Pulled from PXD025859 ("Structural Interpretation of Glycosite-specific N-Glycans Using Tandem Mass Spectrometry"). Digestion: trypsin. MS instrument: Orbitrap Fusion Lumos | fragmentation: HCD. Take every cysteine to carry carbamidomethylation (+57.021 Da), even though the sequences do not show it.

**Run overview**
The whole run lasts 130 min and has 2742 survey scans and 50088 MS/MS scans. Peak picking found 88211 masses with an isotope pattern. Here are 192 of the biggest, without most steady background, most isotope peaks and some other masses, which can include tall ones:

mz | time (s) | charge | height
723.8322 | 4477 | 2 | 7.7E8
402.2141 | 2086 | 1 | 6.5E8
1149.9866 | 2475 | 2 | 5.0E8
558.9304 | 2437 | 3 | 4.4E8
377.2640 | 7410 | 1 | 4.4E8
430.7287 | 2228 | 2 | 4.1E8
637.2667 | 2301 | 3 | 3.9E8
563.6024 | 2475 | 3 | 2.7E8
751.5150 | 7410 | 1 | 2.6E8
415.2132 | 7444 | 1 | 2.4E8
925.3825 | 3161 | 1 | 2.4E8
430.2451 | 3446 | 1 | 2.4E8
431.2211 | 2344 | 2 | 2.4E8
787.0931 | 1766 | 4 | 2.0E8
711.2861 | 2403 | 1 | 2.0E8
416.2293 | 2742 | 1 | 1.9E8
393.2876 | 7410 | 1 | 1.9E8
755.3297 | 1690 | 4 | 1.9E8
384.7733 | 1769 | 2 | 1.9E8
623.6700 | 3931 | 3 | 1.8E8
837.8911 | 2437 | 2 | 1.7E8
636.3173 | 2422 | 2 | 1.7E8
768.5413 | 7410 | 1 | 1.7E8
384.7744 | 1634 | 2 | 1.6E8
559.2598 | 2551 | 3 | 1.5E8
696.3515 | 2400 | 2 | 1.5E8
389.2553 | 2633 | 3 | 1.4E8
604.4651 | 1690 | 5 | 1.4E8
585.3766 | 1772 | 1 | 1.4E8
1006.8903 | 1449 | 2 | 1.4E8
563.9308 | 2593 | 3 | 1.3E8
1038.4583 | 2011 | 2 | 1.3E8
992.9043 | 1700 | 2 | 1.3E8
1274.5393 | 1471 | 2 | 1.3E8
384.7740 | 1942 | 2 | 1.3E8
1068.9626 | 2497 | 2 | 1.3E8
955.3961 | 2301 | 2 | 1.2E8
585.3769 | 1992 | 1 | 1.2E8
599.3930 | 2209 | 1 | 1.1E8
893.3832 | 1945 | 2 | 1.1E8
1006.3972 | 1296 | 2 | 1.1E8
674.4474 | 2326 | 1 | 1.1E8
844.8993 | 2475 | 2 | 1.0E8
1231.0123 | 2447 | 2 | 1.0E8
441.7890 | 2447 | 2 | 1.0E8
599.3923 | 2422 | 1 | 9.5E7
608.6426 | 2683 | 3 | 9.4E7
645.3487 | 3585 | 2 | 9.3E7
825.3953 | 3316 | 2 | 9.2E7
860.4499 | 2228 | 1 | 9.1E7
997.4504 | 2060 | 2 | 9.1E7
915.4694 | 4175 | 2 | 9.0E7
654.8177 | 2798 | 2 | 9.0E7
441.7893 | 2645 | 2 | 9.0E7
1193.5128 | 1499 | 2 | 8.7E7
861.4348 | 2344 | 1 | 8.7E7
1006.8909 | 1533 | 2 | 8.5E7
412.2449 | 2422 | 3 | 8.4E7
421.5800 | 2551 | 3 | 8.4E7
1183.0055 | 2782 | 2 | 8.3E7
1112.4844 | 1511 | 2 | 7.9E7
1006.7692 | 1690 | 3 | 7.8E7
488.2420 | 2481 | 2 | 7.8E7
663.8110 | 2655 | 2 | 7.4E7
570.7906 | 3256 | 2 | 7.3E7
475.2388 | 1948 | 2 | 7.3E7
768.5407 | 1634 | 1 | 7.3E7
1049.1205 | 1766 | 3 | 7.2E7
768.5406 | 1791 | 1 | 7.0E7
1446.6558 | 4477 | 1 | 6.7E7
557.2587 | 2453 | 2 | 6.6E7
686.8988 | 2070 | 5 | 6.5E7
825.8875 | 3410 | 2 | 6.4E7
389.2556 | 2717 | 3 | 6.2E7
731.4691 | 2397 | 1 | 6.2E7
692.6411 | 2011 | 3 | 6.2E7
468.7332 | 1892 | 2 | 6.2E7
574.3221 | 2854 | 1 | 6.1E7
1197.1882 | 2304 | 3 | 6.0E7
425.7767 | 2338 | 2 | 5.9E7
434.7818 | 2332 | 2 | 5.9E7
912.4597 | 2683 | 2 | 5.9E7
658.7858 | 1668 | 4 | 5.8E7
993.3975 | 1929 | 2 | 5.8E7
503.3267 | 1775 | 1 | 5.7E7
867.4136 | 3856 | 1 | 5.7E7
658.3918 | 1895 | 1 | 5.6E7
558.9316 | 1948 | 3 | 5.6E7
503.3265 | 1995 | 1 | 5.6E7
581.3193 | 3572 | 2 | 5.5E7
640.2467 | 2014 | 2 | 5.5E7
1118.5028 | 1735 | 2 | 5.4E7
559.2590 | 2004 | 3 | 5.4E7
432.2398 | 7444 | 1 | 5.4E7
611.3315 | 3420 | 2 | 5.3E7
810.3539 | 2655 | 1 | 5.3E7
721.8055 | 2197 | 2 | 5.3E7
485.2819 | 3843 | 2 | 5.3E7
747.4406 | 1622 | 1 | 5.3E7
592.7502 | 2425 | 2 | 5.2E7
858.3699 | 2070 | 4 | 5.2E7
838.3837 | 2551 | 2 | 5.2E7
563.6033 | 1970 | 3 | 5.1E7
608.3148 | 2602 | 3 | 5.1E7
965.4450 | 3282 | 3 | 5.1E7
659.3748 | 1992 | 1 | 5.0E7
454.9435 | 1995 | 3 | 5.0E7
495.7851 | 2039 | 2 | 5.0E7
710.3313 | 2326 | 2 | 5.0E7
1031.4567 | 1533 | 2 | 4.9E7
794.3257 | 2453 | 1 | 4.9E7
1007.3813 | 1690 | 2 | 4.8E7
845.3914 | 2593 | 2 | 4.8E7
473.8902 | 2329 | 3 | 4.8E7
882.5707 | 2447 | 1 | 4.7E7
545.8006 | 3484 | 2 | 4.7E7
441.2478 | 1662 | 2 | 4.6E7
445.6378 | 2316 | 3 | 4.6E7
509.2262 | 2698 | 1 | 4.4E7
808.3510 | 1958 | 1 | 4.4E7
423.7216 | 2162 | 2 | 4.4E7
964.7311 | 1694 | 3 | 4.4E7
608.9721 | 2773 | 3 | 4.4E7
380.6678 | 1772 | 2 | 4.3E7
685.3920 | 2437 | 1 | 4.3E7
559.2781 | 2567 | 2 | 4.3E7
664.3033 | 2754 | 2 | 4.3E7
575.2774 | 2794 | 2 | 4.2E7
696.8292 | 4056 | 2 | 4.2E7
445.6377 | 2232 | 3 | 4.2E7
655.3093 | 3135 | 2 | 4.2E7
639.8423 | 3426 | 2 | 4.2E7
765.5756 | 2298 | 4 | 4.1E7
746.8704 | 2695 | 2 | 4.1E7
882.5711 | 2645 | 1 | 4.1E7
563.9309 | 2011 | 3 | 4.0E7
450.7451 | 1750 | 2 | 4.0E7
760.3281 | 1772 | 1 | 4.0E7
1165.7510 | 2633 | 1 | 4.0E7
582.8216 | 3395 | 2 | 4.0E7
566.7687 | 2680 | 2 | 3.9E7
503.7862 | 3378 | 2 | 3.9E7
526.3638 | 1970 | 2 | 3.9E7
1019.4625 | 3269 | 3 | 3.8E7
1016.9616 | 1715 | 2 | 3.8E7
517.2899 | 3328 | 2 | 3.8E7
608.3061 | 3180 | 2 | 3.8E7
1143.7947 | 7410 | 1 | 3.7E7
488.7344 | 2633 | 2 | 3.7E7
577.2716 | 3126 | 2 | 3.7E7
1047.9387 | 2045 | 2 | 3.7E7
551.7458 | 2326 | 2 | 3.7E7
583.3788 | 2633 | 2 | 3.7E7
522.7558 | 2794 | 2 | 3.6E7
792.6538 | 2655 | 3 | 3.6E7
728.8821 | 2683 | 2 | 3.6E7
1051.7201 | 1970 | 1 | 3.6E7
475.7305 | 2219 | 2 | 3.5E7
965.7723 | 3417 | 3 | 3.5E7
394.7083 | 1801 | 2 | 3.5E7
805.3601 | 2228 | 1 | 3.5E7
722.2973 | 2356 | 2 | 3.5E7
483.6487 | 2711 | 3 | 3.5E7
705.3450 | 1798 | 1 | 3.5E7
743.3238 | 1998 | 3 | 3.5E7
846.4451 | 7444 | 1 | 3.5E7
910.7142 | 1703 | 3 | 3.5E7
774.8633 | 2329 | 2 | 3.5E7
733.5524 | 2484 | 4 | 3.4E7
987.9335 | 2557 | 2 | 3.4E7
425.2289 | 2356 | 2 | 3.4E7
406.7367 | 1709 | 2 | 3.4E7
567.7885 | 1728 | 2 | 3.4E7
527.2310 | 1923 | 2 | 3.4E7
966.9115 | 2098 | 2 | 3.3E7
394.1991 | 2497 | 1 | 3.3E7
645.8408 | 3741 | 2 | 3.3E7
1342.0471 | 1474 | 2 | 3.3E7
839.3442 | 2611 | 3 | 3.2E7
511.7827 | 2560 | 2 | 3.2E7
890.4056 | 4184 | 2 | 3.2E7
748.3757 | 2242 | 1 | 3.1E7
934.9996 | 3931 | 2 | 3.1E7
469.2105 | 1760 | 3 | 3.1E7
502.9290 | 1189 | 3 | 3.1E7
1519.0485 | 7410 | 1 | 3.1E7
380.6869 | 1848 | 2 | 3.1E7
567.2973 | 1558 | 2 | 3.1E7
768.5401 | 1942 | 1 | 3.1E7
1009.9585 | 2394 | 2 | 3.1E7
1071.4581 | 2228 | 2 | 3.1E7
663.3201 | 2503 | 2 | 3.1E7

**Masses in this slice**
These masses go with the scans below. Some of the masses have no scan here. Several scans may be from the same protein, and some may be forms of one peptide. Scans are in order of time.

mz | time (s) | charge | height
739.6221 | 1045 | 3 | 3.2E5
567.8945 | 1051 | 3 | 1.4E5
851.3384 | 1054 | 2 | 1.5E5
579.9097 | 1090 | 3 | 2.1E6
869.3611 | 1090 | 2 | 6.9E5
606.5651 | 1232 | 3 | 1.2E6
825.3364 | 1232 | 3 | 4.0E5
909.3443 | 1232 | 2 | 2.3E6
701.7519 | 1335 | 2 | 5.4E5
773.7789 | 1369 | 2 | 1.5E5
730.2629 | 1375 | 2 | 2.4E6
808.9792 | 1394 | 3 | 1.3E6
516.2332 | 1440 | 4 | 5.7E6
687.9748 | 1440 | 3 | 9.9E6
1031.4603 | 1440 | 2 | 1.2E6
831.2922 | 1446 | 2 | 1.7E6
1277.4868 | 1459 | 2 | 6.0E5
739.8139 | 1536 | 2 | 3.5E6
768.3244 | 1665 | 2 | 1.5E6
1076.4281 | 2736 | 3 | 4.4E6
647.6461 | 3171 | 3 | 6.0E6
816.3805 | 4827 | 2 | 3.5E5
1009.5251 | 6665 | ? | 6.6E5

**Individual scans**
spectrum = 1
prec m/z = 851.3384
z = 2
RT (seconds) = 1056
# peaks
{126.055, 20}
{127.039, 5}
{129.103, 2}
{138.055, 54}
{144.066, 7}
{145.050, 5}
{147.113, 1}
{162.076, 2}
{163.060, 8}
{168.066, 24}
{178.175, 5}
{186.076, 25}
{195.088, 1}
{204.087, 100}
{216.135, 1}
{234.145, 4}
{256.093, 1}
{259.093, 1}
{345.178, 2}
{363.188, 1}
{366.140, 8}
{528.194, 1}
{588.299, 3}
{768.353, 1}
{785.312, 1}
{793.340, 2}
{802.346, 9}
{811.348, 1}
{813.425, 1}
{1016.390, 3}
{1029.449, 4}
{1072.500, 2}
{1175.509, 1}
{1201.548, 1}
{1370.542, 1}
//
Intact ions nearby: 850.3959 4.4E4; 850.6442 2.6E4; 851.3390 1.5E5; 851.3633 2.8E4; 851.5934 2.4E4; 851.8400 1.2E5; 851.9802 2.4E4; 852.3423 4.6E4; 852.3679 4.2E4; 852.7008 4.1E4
Peak labels:
mz,ion
147.113,y1 +K
234.145,y2 +S
363.188,y3 +E
588.299,y5 +PQ
129.103,y1-H2O
216.135,y2-H2O
345.178,y3-H2O
813.425,y7-H3PO4
1072.500,y10-H3PO4
1201.548,y11-H3PO4
256.093,b3-H2O
1016.390,b10-H3PO4
1370.542,b13-H3PO4
802.346,precursor-H3PO4^2+
Likeliest peptide: GSEEEGSDRS[+79.9663]PQESK 0.85 or something else 0.15
Protein: Neurofilament medium polypeptide (Nefm, P08553)

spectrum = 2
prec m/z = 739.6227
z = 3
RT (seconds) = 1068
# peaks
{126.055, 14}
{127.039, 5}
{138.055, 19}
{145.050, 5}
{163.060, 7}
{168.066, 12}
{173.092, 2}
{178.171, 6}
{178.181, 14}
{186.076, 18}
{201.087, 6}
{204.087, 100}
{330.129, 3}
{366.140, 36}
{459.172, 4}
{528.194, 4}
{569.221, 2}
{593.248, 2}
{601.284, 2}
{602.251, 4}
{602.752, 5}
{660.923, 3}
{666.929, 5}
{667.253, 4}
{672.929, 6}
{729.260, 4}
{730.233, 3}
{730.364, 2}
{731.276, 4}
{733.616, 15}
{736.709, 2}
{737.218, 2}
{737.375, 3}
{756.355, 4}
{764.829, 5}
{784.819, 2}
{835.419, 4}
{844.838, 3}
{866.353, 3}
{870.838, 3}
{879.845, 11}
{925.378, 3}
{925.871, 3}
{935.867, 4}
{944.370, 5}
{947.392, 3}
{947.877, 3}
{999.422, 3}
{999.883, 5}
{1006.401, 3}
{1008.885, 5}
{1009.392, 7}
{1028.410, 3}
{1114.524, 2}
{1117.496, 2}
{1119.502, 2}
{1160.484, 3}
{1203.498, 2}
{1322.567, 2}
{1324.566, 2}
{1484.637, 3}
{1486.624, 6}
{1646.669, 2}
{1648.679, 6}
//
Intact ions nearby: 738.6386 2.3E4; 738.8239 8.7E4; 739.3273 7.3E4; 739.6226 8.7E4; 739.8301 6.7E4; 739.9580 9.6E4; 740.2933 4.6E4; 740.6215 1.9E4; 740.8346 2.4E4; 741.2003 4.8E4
Peak labels:
mz,ion
879.845,y16^2+
944.370,y17^2+ +E
1008.885,y18^2+ +E
672.929,y18^3+
201.087,b2 +AE
330.129,b3 +E
459.172,b4 +E
1009.392,y8-NH3
870.838,y16-H2O^2+
999.883,y18-H2O^2+
173.092,a2
733.616,precursor-H2O^3+
Likeliest peptide: AEEEGGSEEEGSDRSPQES[+79.9663]K 0.55 or AEEEGGSEEEGSDRS[+79.9663]PQESK 0.25 or something else 0.20
Protein: Neurofilament medium polypeptide (Nefm, P08553), if the peptide is right

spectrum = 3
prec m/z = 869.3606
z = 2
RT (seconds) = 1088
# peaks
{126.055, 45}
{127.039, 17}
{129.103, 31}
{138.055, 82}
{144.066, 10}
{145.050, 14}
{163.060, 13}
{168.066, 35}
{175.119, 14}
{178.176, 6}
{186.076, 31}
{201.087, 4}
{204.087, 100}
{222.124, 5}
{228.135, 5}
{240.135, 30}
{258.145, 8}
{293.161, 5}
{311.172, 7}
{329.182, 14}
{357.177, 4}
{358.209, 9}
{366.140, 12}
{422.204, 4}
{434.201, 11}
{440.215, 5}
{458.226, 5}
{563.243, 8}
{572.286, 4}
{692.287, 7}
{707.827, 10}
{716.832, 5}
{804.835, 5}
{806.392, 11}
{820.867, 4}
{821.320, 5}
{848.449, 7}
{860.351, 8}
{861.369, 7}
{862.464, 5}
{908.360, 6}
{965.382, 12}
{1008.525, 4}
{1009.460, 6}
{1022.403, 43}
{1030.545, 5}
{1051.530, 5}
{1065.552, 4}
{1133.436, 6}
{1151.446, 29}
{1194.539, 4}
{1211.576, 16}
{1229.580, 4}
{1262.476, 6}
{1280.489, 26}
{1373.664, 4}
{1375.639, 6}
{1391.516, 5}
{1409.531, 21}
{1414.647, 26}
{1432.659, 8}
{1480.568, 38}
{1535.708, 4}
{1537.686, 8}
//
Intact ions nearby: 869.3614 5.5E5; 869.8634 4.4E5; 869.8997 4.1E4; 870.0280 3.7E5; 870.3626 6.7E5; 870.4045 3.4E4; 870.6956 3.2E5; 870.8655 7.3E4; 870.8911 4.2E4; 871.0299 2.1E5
Peak labels:
mz,ion
175.119,y1 +R
434.201,y4 +GSD
563.243,y5 +E
692.287,y6 +E
821.320,y7 +E
908.360,y8 +S
965.382,y9 +G
1022.403,y10 +G
1151.446,y11 +E
1280.489,y12 +E
1409.531,y13 +E
1480.568,y14 +A
804.835,y15^2+ +K
258.145,b2 +EK
329.182,b3 +A
458.226,b4 +E
1133.436,y11-H2O
1262.476,y12-H2O
1391.516,y13-H2O
240.135,b2-H2O
311.172,b3-H2O
440.215,b4-H2O
860.351,precursor-H2O^2+
Likeliest peptide: EKAEEEGGSEEEGSDR 0.99
Protein: Neurofilament medium polypeptide (Nefm, P08553)

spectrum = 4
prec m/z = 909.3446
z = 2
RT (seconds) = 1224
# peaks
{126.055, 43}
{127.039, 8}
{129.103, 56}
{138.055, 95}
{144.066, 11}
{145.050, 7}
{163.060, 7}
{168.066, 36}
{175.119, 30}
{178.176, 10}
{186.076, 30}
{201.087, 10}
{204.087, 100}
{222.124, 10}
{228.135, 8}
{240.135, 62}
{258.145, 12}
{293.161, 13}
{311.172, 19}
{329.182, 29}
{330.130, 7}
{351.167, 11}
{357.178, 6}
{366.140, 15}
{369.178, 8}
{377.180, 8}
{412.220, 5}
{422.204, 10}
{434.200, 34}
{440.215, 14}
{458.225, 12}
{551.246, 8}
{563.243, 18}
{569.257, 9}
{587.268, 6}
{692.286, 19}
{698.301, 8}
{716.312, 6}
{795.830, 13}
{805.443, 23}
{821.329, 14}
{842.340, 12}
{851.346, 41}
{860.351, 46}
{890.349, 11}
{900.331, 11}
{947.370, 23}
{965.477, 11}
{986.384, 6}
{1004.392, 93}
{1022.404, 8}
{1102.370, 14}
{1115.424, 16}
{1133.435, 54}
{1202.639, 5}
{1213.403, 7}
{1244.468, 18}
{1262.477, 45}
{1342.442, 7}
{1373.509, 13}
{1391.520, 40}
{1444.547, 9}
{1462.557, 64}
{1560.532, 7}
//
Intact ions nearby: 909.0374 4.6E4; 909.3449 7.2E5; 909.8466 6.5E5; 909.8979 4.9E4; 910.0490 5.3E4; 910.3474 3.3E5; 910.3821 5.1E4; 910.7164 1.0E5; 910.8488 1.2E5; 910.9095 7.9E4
Relative to scan 3, this peptide measures about 79.97 Da heavier. Shared peaks include scan 3's b2, b3, b4, y1, y4, y5, y6 and y7. Shifted by that mass: that scan's y10 to 1102.370, y14 to 1560.532.
Peak labels:
mz,ion
175.119,y1 +R
377.180,y3 +SD
434.200,y4 +G
563.243,y5 +E
692.286,y6 +E
821.329,y7 +E
1102.370,y10 +GGS[+79.9663]
1560.532,y14
258.145,b2 +EK
329.182,b3 +A
458.225,b4 +E
587.268,b5 +E
716.312,b6 +E
890.349,y8-H3PO4
947.370,y9-H3PO4
1004.392,y10-H3PO4
1133.435,y11-H3PO4
1213.403,y11-H2O
1262.477,y12-H3PO4
1342.442,y12-H2O
1391.520,y13-H3PO4
1462.557,y14-H3PO4
795.830,y15-H3PO4^2+
240.135,b2-H2O
311.172,b3-H2O
440.215,b4-H2O
569.257,b5-H2O
698.301,b6-H2O
860.351,precursor-H3PO4^2+
900.331,precursor-H2O^2+
201.087,int(AE)
330.130,int(AEE)
Likeliest peptide: EKAEEEGGS[+79.9663]EEEGSDR 0.99
Protein: Neurofilament medium polypeptide (Nefm, P08553)

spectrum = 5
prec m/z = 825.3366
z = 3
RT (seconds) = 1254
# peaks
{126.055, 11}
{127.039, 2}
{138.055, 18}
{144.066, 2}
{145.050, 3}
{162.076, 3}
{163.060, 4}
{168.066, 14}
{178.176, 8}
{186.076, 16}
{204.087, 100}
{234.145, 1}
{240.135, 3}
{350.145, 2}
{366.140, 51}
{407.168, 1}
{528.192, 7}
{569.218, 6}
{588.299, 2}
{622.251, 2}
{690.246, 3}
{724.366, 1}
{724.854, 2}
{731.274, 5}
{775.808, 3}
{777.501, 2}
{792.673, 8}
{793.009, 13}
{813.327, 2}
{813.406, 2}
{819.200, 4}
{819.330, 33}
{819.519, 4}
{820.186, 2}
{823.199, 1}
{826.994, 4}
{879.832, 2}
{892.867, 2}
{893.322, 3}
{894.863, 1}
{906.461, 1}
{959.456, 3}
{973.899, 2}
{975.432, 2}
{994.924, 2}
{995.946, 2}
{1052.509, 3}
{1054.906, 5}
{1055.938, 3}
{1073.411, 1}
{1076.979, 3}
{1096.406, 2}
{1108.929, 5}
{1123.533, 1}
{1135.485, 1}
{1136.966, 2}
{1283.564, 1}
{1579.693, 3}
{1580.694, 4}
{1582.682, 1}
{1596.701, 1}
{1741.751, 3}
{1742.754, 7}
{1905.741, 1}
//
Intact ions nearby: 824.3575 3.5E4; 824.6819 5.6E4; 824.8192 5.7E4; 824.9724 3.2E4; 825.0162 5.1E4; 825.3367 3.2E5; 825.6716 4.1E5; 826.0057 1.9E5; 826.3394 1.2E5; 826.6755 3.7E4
Peak labels:
mz,ion
234.145,y2 +SK
588.299,y5 +PQE
1073.411,y19^2+
1108.929,y20^2+ +A
240.135,b2-H2O
350.145,b6-NH3^2+
813.327,b8-NH3
407.168,b8-NH3^2+
894.863,b17-H3PO4^2+
792.673,precursor-H3PO4^3+
819.330,precursor-H2O^3+
793.009,precursor-H3PO4^3+ isotope
Likeliest peptide: EKAEEEGGSEEEGSDRS[+79.9663]PQESK 0.65 or EKAEEEGGSEEEGS[+79.9663]DRSPQESK 0.15 or EKAEEEGGS[+79.9663]EEEGSDRSPQESK 0.05 or something else 0.15
Protein: Neurofilament medium polypeptide (Nefm, P08553)

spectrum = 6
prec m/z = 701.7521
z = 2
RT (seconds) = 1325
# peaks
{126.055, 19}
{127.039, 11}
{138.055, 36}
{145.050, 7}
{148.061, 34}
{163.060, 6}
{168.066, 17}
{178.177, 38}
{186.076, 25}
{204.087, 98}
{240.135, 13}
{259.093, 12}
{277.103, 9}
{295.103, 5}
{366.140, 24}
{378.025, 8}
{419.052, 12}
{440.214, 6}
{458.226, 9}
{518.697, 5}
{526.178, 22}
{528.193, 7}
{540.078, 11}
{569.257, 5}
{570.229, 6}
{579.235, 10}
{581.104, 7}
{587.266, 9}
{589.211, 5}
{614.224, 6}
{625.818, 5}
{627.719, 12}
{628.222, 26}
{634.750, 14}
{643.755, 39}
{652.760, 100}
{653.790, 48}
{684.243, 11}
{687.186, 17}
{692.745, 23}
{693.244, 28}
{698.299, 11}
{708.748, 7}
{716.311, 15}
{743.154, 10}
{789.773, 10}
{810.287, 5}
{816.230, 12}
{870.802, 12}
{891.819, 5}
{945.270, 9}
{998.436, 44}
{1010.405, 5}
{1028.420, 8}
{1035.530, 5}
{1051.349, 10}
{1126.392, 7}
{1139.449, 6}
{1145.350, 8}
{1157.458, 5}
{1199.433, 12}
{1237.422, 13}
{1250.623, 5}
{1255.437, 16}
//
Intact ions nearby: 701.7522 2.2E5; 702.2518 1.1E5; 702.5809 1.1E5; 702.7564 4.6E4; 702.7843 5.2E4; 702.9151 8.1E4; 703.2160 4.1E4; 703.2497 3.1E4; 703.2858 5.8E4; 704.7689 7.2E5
Against scan 4, this peptide measures about 415.18 Da lighter. Recurring here: that scan's b4, b5 and b6. Moved by the same mass: that scan's y5 to 148.061 (y1 here), y6 to 277.103 (y2 here), y10 to 687.186 (y6 here), y14 to 1145.350 (y10 here).
Peak labels:
mz,ion
148.061,y1 +E
277.103,y2 +E
687.186,y6
816.230,y7 +E
945.270,y8 +E
1145.350,y10 +AE
458.226,b4
587.266,b5 +E
716.311,b6 +E
1126.392,b10
1255.437,b11 +E
628.222,b11^2+
259.093,y2-H2O
589.211,y6-H3PO4
240.135,b2-H2O
440.214,b4-H2O
569.257,b5-H2O
698.299,b6-H2O
1028.420,b10-H3PO4
1157.458,b11-H3PO4
1237.422,b11-H2O
579.235,b11-H3PO4^2+
652.760,precursor-H3PO4^2+
692.745,precursor-H2O^2+
693.244,precursor-H2O^2+ isotope
Likeliest peptide: EKAEEEGGS[+79.9663]EEE 0.99
Protein: Neurofilament medium polypeptide (Nefm, P08553)

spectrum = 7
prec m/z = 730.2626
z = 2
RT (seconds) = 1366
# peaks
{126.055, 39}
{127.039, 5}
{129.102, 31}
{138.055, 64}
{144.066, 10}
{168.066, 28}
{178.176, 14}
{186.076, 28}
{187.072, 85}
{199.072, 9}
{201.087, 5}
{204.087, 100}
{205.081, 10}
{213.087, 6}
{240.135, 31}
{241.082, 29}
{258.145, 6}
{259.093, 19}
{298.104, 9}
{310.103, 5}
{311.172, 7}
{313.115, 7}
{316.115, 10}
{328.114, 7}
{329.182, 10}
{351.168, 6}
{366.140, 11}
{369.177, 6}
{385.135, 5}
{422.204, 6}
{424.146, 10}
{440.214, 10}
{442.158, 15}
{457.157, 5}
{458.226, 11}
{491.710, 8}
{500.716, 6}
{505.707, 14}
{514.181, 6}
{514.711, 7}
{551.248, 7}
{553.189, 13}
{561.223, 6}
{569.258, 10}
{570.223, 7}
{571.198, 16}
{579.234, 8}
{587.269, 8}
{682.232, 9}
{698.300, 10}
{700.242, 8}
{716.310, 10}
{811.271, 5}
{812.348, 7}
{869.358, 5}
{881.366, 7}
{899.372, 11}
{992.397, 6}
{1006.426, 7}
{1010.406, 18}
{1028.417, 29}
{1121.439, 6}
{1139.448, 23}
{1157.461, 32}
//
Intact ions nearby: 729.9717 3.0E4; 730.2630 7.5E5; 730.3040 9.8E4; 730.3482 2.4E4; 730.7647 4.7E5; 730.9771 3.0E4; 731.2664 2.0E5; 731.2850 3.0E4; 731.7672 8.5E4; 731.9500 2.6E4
Compared with scan 6, this peptide measures about 57.02 Da heavier. Recurring here: that scan's b4, b5 and b6. Shifted by that mass: scan 6's y1 to 205.081 (y2 here).
Peak labels:
mz,ion
205.081,y2 +EG
258.145,b2 +EK
329.182,b3 +A
458.226,b4 +E
587.269,b5 +E
716.310,b6 +E
187.072,y2-H2O
316.115,y3-H2O
240.135,b2-H2O
311.172,b3-H2O
440.214,b4-H2O
569.258,b5-H2O
698.300,b6-H2O
812.348,b8-H2O
899.372,b9-H3PO4
1028.417,b10-H3PO4
514.711,b10-H3PO4^2+
1157.461,b11-H3PO4
579.234,b11-H3PO4^2+
Likeliest peptide: EKAEEEGGS[+79.9663]EEEG 0.99
Protein: Neurofilament medium polypeptide (Nefm, P08553)

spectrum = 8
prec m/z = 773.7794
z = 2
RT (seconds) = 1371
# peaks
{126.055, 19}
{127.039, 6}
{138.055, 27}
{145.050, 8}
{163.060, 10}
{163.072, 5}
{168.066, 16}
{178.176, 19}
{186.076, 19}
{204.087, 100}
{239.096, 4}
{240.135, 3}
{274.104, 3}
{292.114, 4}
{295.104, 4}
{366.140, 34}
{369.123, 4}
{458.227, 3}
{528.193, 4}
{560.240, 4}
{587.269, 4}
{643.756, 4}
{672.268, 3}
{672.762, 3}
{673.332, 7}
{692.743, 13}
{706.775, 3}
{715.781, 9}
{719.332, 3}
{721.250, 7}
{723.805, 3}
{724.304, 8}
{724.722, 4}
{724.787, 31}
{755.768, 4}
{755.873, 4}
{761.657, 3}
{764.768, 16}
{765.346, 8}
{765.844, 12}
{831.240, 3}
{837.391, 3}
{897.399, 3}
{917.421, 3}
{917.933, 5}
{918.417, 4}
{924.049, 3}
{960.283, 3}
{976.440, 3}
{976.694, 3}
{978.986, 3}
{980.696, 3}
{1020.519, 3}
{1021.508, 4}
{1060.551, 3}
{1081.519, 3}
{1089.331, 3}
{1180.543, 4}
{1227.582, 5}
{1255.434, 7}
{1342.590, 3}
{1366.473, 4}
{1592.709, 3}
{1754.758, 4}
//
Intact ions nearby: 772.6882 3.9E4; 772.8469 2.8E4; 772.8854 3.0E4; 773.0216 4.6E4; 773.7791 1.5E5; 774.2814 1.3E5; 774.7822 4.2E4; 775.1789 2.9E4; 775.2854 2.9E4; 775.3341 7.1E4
Compared with scan 7, the neutral mass is about 87.03 Da heavier. Recurring here: scan 7's b4 and b5. Moved by the same mass: scan 7's y2 to 292.114 (y3 here).
Peak labels:
mz,ion
163.072,y2 +GS
292.114,y3 +E
831.240,y8
960.283,y9 +E
1089.331,y10 +E
458.227,b4
587.269,b5 +E
1255.434,b11
692.743,b12^2+ +E
721.250,b13^2+ +G
274.104,y3-H2O
240.135,b2-H2O
1366.473,b12-H2O
643.756,b12-H3PO4^2+
672.268,b13-H3PO4^2+
724.787,precursor-H3PO4^2+
764.768,precursor-H2O^2+
Likeliest peptide: EKAEEEGGS[+79.9663]EEEGS 0.85 or something else 0.15
Protein: Neurofilament medium polypeptide (Nefm, P08553)

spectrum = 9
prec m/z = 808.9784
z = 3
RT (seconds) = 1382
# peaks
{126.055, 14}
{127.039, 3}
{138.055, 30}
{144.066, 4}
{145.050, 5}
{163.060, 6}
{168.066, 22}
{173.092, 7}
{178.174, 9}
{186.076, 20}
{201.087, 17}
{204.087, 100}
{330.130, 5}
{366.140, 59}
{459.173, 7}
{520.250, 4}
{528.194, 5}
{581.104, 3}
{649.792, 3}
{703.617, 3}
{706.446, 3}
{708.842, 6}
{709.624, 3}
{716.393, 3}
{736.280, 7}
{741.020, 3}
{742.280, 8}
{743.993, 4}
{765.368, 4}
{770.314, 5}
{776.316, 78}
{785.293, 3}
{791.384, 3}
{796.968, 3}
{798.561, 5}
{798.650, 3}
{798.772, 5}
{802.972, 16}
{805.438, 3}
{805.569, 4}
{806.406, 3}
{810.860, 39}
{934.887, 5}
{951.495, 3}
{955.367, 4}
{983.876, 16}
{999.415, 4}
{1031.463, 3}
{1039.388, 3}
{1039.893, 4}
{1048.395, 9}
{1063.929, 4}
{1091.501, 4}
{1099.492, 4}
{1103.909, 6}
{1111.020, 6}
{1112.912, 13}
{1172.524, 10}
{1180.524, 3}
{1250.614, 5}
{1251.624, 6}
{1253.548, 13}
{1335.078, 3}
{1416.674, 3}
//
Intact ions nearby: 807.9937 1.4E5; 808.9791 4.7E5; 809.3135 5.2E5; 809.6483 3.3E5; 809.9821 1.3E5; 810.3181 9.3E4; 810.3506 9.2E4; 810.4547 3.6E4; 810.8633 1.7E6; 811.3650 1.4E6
Peak labels:
mz,ion
716.393,y6
520.250,y8^2+ +RS[+79.9663]
649.792,y11^2+ +GSD
955.367,y16^2+
983.876,y17^2+ +G
1048.395,y18^2+ +E
1112.912,y19^2+ +E
742.280,y19^3+
785.293,y20^3+ +E
201.087,b2 +AE
330.130,b3 +E
459.173,b4 +E
770.314,y13-NH3^2+
934.887,y17-H3PO4^2+
999.415,y18-H3PO4^2+
1039.388,y18-H2O^2+
1039.893,y18-NH3^2+
1063.929,y19-H3PO4^2+
1103.909,y19-H2O^2+
173.092,a2
776.316,precursor-H3PO4^3+
802.972,precursor-H2O^3+
Likeliest peptide: AEEEGGS[+79.9663]EEEGSDRS[+79.9663]PQESKK 0.65 or AEEEGGSEEEGS[+79.9663]DRS[+79.9663]PQESKK 0.10 or something else 0.25
Protein: Neurofilament medium polypeptide (Nefm, P08553), if the peptide is right

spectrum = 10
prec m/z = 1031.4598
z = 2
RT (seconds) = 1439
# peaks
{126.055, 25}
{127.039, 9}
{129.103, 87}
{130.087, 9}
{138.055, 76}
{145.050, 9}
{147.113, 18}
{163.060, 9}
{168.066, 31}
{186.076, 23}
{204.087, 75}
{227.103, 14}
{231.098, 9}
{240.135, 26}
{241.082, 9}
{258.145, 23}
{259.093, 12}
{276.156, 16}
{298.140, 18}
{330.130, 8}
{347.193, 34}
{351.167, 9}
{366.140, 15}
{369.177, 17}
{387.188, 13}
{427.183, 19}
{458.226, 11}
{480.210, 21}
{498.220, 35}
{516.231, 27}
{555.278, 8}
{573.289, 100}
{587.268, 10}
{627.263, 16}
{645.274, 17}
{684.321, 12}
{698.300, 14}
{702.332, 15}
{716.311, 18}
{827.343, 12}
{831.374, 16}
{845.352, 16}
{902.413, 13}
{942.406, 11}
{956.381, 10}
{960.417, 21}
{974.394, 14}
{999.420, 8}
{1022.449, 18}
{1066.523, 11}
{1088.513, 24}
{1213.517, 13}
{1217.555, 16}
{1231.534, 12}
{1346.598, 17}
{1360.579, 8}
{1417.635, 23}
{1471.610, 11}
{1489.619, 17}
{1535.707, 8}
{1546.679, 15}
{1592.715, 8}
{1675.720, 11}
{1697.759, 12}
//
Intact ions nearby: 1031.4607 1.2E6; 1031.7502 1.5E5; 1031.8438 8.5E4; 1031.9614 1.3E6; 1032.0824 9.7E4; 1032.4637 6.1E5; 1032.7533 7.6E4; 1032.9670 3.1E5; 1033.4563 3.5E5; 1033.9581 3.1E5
Peak labels:
mz,ion
147.113,y1 +K
276.156,y2 +E
347.193,y3 +A
573.289,y5 +PE
702.332,y6 +E
831.374,y7 +E
960.417,y8 +E
1088.513,y9 +K
1217.555,y10 +E
1346.598,y11 +E
1417.635,y12 +A
1546.679,y13 +E
1675.720,y14 +E
902.413,y15^2+ +K
259.093,b2 +EE
387.188,b3 +K
516.231,b4 +E
645.274,b5 +E
716.311,b6 +A
845.352,b7 +E
974.394,b8 +E
1231.534,b10 +KE
1360.579,b11 +E
1489.619,b12 +E
129.103,y1-H2O
130.087,y1-NH3
258.145,y2-H2O
458.226,y4-H2O
555.278,y5-H2O
684.321,y6-H2O
942.406,y8-H2O
241.082,b2-H2O
369.177,b3-H2O
498.220,b4-H2O
627.263,b5-H2O
698.300,b6-H2O
827.343,b7-H2O
956.381,b8-H2O
1213.517,b10-H2O
1471.610,b12-H2O
231.098,a2
1022.449,precursor-H2O^2+
227.103,int(EP)
298.140,int(PEA)
330.130,int(EEA)
427.183,int(EPEA)
Likeliest peptide: EEKEEAEEKEEEPEAEK 0.99
Protein: Neurofilament medium polypeptide (Nefm, P08553)

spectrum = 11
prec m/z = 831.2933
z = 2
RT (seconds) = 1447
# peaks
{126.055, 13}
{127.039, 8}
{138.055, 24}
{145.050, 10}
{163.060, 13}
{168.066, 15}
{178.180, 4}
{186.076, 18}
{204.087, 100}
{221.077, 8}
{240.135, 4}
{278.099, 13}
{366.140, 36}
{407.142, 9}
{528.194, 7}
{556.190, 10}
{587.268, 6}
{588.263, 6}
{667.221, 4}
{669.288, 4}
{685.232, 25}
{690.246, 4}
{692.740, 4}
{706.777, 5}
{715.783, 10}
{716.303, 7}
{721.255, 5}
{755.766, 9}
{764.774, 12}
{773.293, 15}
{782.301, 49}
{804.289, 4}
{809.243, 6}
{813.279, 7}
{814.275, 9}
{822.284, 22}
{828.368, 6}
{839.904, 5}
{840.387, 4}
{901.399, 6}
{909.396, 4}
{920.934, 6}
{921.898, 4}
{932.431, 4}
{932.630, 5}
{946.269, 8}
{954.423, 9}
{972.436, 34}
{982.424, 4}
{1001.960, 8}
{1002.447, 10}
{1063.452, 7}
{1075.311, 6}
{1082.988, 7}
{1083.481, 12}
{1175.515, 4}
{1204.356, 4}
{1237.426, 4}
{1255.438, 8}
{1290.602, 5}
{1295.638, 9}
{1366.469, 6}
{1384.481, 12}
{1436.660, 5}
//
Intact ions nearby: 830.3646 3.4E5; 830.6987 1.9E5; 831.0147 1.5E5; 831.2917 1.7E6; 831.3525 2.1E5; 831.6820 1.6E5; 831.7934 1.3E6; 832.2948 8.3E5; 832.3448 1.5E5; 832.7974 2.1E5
Against scan 8, the neutral mass is about 115.03 Da heavier. Recurring here: scan 8's b5, b11, b12^2+ and b13^2+. Moved by the same mass: scan 8's y2 to 278.099 (y3 here), y3 to 407.142 (y4 here), y8 to 946.269 (y9 here), y9 to 1075.311 (y10 here), y10 to 1204.356 (y11 here).
Peak labels:
mz,ion
221.077,y2 +SD
278.099,y3 +G
407.142,y4 +E
946.269,y9
1075.311,y10 +E
1204.356,y11 +E
587.268,b5
1255.438,b11
1384.481,b12 +E
692.740,b12^2+
721.255,b13^2+ +G
764.774,b14^2+ +S
240.135,b2-H2O
1237.426,b11-H2O
1366.469,b12-H2O
715.783,b14-H3PO4^2+
755.766,b14-H2O^2+
782.301,precursor-H3PO4^2+
822.284,precursor-H2O^2+
Likeliest peptide: EKAEEEGGS[+79.9663]EEEGSD 0.99
Protein: Neurofilament medium polypeptide (Nefm, P08553)

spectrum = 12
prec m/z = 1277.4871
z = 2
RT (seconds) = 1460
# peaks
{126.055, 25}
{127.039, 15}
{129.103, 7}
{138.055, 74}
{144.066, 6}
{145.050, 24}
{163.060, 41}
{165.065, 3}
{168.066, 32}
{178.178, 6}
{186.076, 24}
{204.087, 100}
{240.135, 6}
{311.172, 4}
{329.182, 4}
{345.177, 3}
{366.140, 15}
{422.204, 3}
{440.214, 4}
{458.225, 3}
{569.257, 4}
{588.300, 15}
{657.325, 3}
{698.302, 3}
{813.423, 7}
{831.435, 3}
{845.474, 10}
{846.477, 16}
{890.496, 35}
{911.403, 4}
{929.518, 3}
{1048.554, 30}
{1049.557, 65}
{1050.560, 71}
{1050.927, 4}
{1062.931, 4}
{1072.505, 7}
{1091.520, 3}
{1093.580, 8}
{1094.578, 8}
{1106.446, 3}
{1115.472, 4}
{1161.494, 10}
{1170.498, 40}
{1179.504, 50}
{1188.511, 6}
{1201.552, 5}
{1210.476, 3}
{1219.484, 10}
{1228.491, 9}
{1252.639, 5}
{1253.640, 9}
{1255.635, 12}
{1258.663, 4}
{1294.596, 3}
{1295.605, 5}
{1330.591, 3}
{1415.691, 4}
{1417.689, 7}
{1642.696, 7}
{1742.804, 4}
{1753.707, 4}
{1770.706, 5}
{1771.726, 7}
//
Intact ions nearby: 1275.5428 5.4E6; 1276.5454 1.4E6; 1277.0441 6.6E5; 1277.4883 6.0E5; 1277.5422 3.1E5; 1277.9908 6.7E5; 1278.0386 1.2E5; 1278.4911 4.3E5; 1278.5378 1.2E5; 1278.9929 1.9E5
Against scan 4, the neutral mass is about 736.28 Da heavier. Recurring here: scan 4's b3 and b4. Moved by the same mass: that scan's y1 to 911.403 (y7 here), y4 to 1170.498 (y10 here).
Peak labels:
mz,ion
588.300,y5
911.403,y7 +RS[+79.9663]
1170.498,y10 +GSD
329.182,b3 +EKA
458.225,b4 +E
129.103,y1-H2O
345.177,y3-H2O
657.325,y6-H3PO4
813.423,y7-H3PO4
1072.505,y10-H3PO4
1201.552,y11-H3PO4
1330.591,y12-H3PO4
240.135,b2-H2O
311.172,b3-H2O
440.214,b4-H2O
569.257,b5-H2O
698.302,b6-H2O
1228.491,precursor-H3PO4^2+
Likeliest peptide: EKAEEEGGS[+79.9663]EEEGSDRS[+79.9663]PQESK 0.70 or something else 0.30
Protein: Neurofilament medium polypeptide (Nefm, P08553), if the peptide is right

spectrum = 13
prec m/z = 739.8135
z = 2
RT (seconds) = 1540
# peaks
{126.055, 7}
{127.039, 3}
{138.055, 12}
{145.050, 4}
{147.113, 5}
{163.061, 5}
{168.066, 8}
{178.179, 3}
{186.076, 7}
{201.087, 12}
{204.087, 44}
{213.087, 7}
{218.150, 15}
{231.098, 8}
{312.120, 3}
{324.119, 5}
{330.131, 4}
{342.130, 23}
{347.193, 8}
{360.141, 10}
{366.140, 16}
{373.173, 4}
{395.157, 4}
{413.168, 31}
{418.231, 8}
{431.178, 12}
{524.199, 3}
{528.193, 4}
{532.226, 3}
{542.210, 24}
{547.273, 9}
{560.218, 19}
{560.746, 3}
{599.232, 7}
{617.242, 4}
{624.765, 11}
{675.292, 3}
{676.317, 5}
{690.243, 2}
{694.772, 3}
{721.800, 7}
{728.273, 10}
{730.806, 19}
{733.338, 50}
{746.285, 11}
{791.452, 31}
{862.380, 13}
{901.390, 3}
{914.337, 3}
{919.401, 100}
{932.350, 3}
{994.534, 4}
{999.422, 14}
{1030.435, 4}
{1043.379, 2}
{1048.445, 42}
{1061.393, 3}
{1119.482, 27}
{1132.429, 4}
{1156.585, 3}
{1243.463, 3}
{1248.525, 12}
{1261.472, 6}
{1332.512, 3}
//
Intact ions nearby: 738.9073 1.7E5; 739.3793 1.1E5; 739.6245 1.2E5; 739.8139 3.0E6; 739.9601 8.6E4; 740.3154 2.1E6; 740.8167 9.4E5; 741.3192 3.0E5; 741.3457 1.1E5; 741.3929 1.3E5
Peak labels:
mz,ion
147.113,y1 +K
218.150,y2 +A
347.193,y3 +E
418.231,y4 +A
547.273,y5 +E
676.317,y6 +E
733.338,y7 +G
862.380,y8 +E
919.401,y9 +G
1048.445,y10 +E
1119.482,y11 +A
1248.525,y12 +E
624.765,y12^2+
675.292,y13^2+ +T
231.098,b2 +ET
360.141,b3 +E
431.178,b4 +A
560.218,b5 +E
617.242,b6 +G
746.285,b7 +E
932.350,b9 +GE
1061.393,b10 +E
1132.429,b11 +A
1261.472,b12 +E
1332.512,b13 +A
901.390,y9-H2O
1030.435,y10-H2O
213.087,b2-H2O
342.130,b3-H2O
413.168,b4-H2O
542.210,b5-H2O
599.232,b6-H2O
728.273,b7-H2O
914.337,b9-H2O
1043.379,b10-H2O
1243.463,b12-H2O
532.226,a5
730.806,precursor-H2O^2+
201.087,int(EA)
312.120,int(EAE-H2O)
330.131,int(EAE)
Likeliest peptide: ETEAEGEGEEAEAK 0.99
Protein: Neurofilament medium polypeptide (Nefm, P08553)

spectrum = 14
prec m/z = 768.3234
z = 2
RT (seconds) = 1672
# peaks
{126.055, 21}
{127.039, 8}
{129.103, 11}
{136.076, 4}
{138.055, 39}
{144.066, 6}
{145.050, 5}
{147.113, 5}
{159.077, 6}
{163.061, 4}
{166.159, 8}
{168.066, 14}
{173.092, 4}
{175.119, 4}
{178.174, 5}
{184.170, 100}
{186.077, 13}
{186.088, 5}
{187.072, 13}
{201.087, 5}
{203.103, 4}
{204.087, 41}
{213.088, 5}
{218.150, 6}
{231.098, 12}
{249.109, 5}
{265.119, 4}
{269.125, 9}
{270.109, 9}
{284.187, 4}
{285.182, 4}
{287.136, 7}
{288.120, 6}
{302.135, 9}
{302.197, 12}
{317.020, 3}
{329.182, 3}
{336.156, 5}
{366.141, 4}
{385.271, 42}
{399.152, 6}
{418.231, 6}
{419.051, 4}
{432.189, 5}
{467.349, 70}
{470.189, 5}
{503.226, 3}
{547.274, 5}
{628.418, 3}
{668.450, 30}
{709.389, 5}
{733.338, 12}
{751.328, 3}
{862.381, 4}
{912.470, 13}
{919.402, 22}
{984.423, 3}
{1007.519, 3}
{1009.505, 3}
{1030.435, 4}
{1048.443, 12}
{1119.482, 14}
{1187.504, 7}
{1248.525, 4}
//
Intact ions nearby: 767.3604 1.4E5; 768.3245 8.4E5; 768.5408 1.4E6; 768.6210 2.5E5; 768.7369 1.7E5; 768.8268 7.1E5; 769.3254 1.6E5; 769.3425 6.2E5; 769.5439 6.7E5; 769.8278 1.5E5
Relative to scan 13, this peptide measures about 57.02 Da heavier. The peaks in common include scan 13's y4, y5, y7, y8, y9, y10, y11 and y12. Moved by the same mass: scan 13's b2 to 288.120 (b3 here).
Peak labels:
mz,ion
147.113,y1 +K
218.150,y2 +A
418.231,y4 +AE
547.274,y5 +E
733.338,y7 +GE
862.381,y8 +E
919.402,y9 +G
1048.443,y10 +E
1119.482,y11 +A
1248.525,y12 +E
187.072,b2 +GE
288.120,b3 +T
129.103,y1-H2O
329.182,y3-H2O
1030.435,y10-H2O
270.109,b3-H2O
399.152,b4-H2O
470.189,b5-H2O
159.077,a2
Likeliest peptide: GETEAEGEGEEAEAK 0.99
Protein: Neurofilament medium polypeptide (Nefm, P08553)

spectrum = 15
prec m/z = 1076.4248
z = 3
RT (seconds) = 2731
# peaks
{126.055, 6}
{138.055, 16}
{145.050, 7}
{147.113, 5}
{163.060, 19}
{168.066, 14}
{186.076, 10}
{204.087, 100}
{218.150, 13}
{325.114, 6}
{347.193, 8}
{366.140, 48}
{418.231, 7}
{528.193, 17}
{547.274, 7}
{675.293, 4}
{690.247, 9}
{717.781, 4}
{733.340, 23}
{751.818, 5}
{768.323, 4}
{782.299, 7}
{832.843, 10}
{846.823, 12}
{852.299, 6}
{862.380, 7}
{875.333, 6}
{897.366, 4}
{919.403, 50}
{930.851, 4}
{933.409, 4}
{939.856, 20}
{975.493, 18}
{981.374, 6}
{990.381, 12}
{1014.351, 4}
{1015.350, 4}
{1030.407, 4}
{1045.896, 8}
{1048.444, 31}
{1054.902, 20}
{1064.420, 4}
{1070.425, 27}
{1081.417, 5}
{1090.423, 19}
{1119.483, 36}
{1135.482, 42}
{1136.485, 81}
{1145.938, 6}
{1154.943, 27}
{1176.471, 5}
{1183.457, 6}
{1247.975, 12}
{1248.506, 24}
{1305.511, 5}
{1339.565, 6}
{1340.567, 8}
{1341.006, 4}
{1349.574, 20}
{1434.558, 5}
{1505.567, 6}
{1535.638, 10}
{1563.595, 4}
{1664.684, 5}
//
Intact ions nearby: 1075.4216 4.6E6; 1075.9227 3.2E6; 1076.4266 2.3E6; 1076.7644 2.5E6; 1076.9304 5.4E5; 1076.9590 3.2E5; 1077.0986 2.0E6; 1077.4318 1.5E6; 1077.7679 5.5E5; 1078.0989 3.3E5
Against scan 14, this peptide measures about 1691.62 Da heavier. The peaks in common include that scan's y2, y4, y5, y7, y8, y9, y10 and y11.
Peak labels:
mz,ion
147.113,y1 +K
218.150,y2 +A
347.193,y3 +E
418.231,y4 +A
547.274,y5 +E
733.340,y7 +GE
862.380,y8 +E
919.403,y9 +G
1048.444,y10 +E
1119.483,y11 +A
1349.574,y13 +TE
675.293,y13^2+
1535.638,y15 +GE
768.323,y15^2+
1664.684,y16 +E
832.843,y16^2+
897.366,y17^2+ +E
1176.471,b11
1305.511,b12 +E
1434.558,b13 +E
717.781,b13^2+
1563.595,b14 +E
782.299,b14^2+
846.823,b15^2+ +E
875.333,b16^2+ +G
939.856,b17^2+ +E
990.381,b18^2+ +T
1054.902,b19^2+ +E
1090.423,b20^2+ +A
1154.943,b21^2+ +E
1183.457,b22^2+ +G
1247.975,b23^2+ +E
1341.006,b25^2+ +GE
1505.567,b28^2+ +EAE
1030.407,b10-H2O
930.851,b17-H2O^2+
981.374,b18-H2O^2+
1045.896,b19-H2O^2+
1081.417,b20-H2O^2+
1145.938,b21-H2O^2+
1070.425,precursor-H2O^3+
Likeliest peptide: EGSSEKDEGEQEEEEGETEAEGEGEEAEAK 0.90
Protein: Neurofilament medium polypeptide (Nefm, P08553)

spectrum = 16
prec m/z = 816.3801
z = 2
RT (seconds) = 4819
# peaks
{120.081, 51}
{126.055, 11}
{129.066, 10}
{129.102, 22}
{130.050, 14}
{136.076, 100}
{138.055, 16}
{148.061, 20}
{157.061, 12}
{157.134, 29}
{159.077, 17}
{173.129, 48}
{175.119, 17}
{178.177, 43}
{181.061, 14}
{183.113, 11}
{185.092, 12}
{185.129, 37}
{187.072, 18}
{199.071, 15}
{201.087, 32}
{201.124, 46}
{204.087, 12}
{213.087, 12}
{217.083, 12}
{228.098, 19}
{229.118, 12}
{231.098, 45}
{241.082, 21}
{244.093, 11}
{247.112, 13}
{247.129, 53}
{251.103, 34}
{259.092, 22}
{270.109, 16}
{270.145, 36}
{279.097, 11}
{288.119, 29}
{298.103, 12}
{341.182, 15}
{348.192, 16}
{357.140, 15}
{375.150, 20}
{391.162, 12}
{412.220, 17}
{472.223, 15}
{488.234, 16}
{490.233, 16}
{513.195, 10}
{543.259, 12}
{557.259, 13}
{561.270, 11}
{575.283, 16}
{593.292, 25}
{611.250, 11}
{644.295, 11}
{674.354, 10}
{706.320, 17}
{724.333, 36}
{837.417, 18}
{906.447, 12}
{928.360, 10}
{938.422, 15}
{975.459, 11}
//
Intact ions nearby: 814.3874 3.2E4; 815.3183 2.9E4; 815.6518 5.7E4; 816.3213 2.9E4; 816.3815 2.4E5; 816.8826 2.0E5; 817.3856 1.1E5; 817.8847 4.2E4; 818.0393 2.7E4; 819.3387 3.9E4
Peak labels:
mz,ion
247.129,y2 +LD
185.129,b2 +LA
348.192,b3 +Y
593.292,b6 +SSA
724.333,b7 +M
837.417,b8 +L
229.118,y2-H2O
575.283,b6-H2O
706.320,b7-H2O
906.447,b9-H2O
157.134,a2
270.109,int(SAE-H2O)
288.119,int(SAE)
375.150,int(SSAE)
136.076,imm(Y)
Likeliest peptide: LAYSSAMLSSAESSLD 0.85 or something else 0.15
Protein: Neurofilament medium polypeptide (Nefm, P08553)

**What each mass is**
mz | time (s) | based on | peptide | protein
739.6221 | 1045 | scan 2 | AEEEGGSEEEGSDRSPQES[+79.9663]K (uncertain) | Nefm, if the peptide is right
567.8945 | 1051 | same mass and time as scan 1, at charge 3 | GSEEEGSDRS[+79.9663]PQESK | Nefm
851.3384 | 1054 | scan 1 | GSEEEGSDRS[+79.9663]PQESK | Nefm
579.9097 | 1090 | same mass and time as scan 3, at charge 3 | EKAEEEGGSEEEGSDR | Nefm
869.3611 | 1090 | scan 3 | EKAEEEGGSEEEGSDR | Nefm
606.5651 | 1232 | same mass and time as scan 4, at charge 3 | EKAEEEGGS[+79.9663]EEEGSDR | Nefm
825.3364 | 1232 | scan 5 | EKAEEEGGSEEEGSDRS[+79.9663]PQESK (site uncertain) | Nefm
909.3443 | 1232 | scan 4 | EKAEEEGGS[+79.9663]EEEGSDR | Nefm
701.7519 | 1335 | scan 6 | EKAEEEGGS[+79.9663]EEE | Nefm
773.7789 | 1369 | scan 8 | EKAEEEGGS[+79.9663]EEEGS | Nefm
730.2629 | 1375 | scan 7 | EKAEEEGGS[+79.9663]EEEG | Nefm
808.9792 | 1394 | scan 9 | AEEEGGS[+79.9663]EEEGSDRS[+79.9663]PQESKK (uncertain) | Nefm, if the peptide is right
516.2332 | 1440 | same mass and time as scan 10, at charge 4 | EEKEEAEEKEEEPEAEK | Nefm
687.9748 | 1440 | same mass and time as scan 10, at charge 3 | EEKEEAEEKEEEPEAEK | Nefm
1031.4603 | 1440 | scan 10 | EEKEEAEEKEEEPEAEK | Nefm
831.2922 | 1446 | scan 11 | EKAEEEGGS[+79.9663]EEEGSD | Nefm
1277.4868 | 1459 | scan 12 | EKAEEEGGS[+79.9663]EEEGSDRS[+79.9663]PQESK (uncertain) | Nefm, if the peptide is right
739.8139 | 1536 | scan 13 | ETEAEGEGEEAEAK | Nefm
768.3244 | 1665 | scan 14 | GETEAEGEGEEAEAK | Nefm
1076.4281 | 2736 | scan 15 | EGSSEKDEGEQEEEEGETEAEGEGEEAEAK | Nefm
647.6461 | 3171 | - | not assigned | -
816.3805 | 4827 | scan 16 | LAYSSAMLSSAESSLD | Nefm
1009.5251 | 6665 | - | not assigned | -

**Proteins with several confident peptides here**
- Scans 1, 3, 4, 5, 6, 7, 8, 10, 11, 13, 14, 15 and 16: 12 peptides of Neurofilament medium polypeptide (Nefm, P08553). These scans cover residues 61-76, 485-501, 548-577 and 707-728 of its 848 residues. Scans 2, 9 and 12 may belong here too.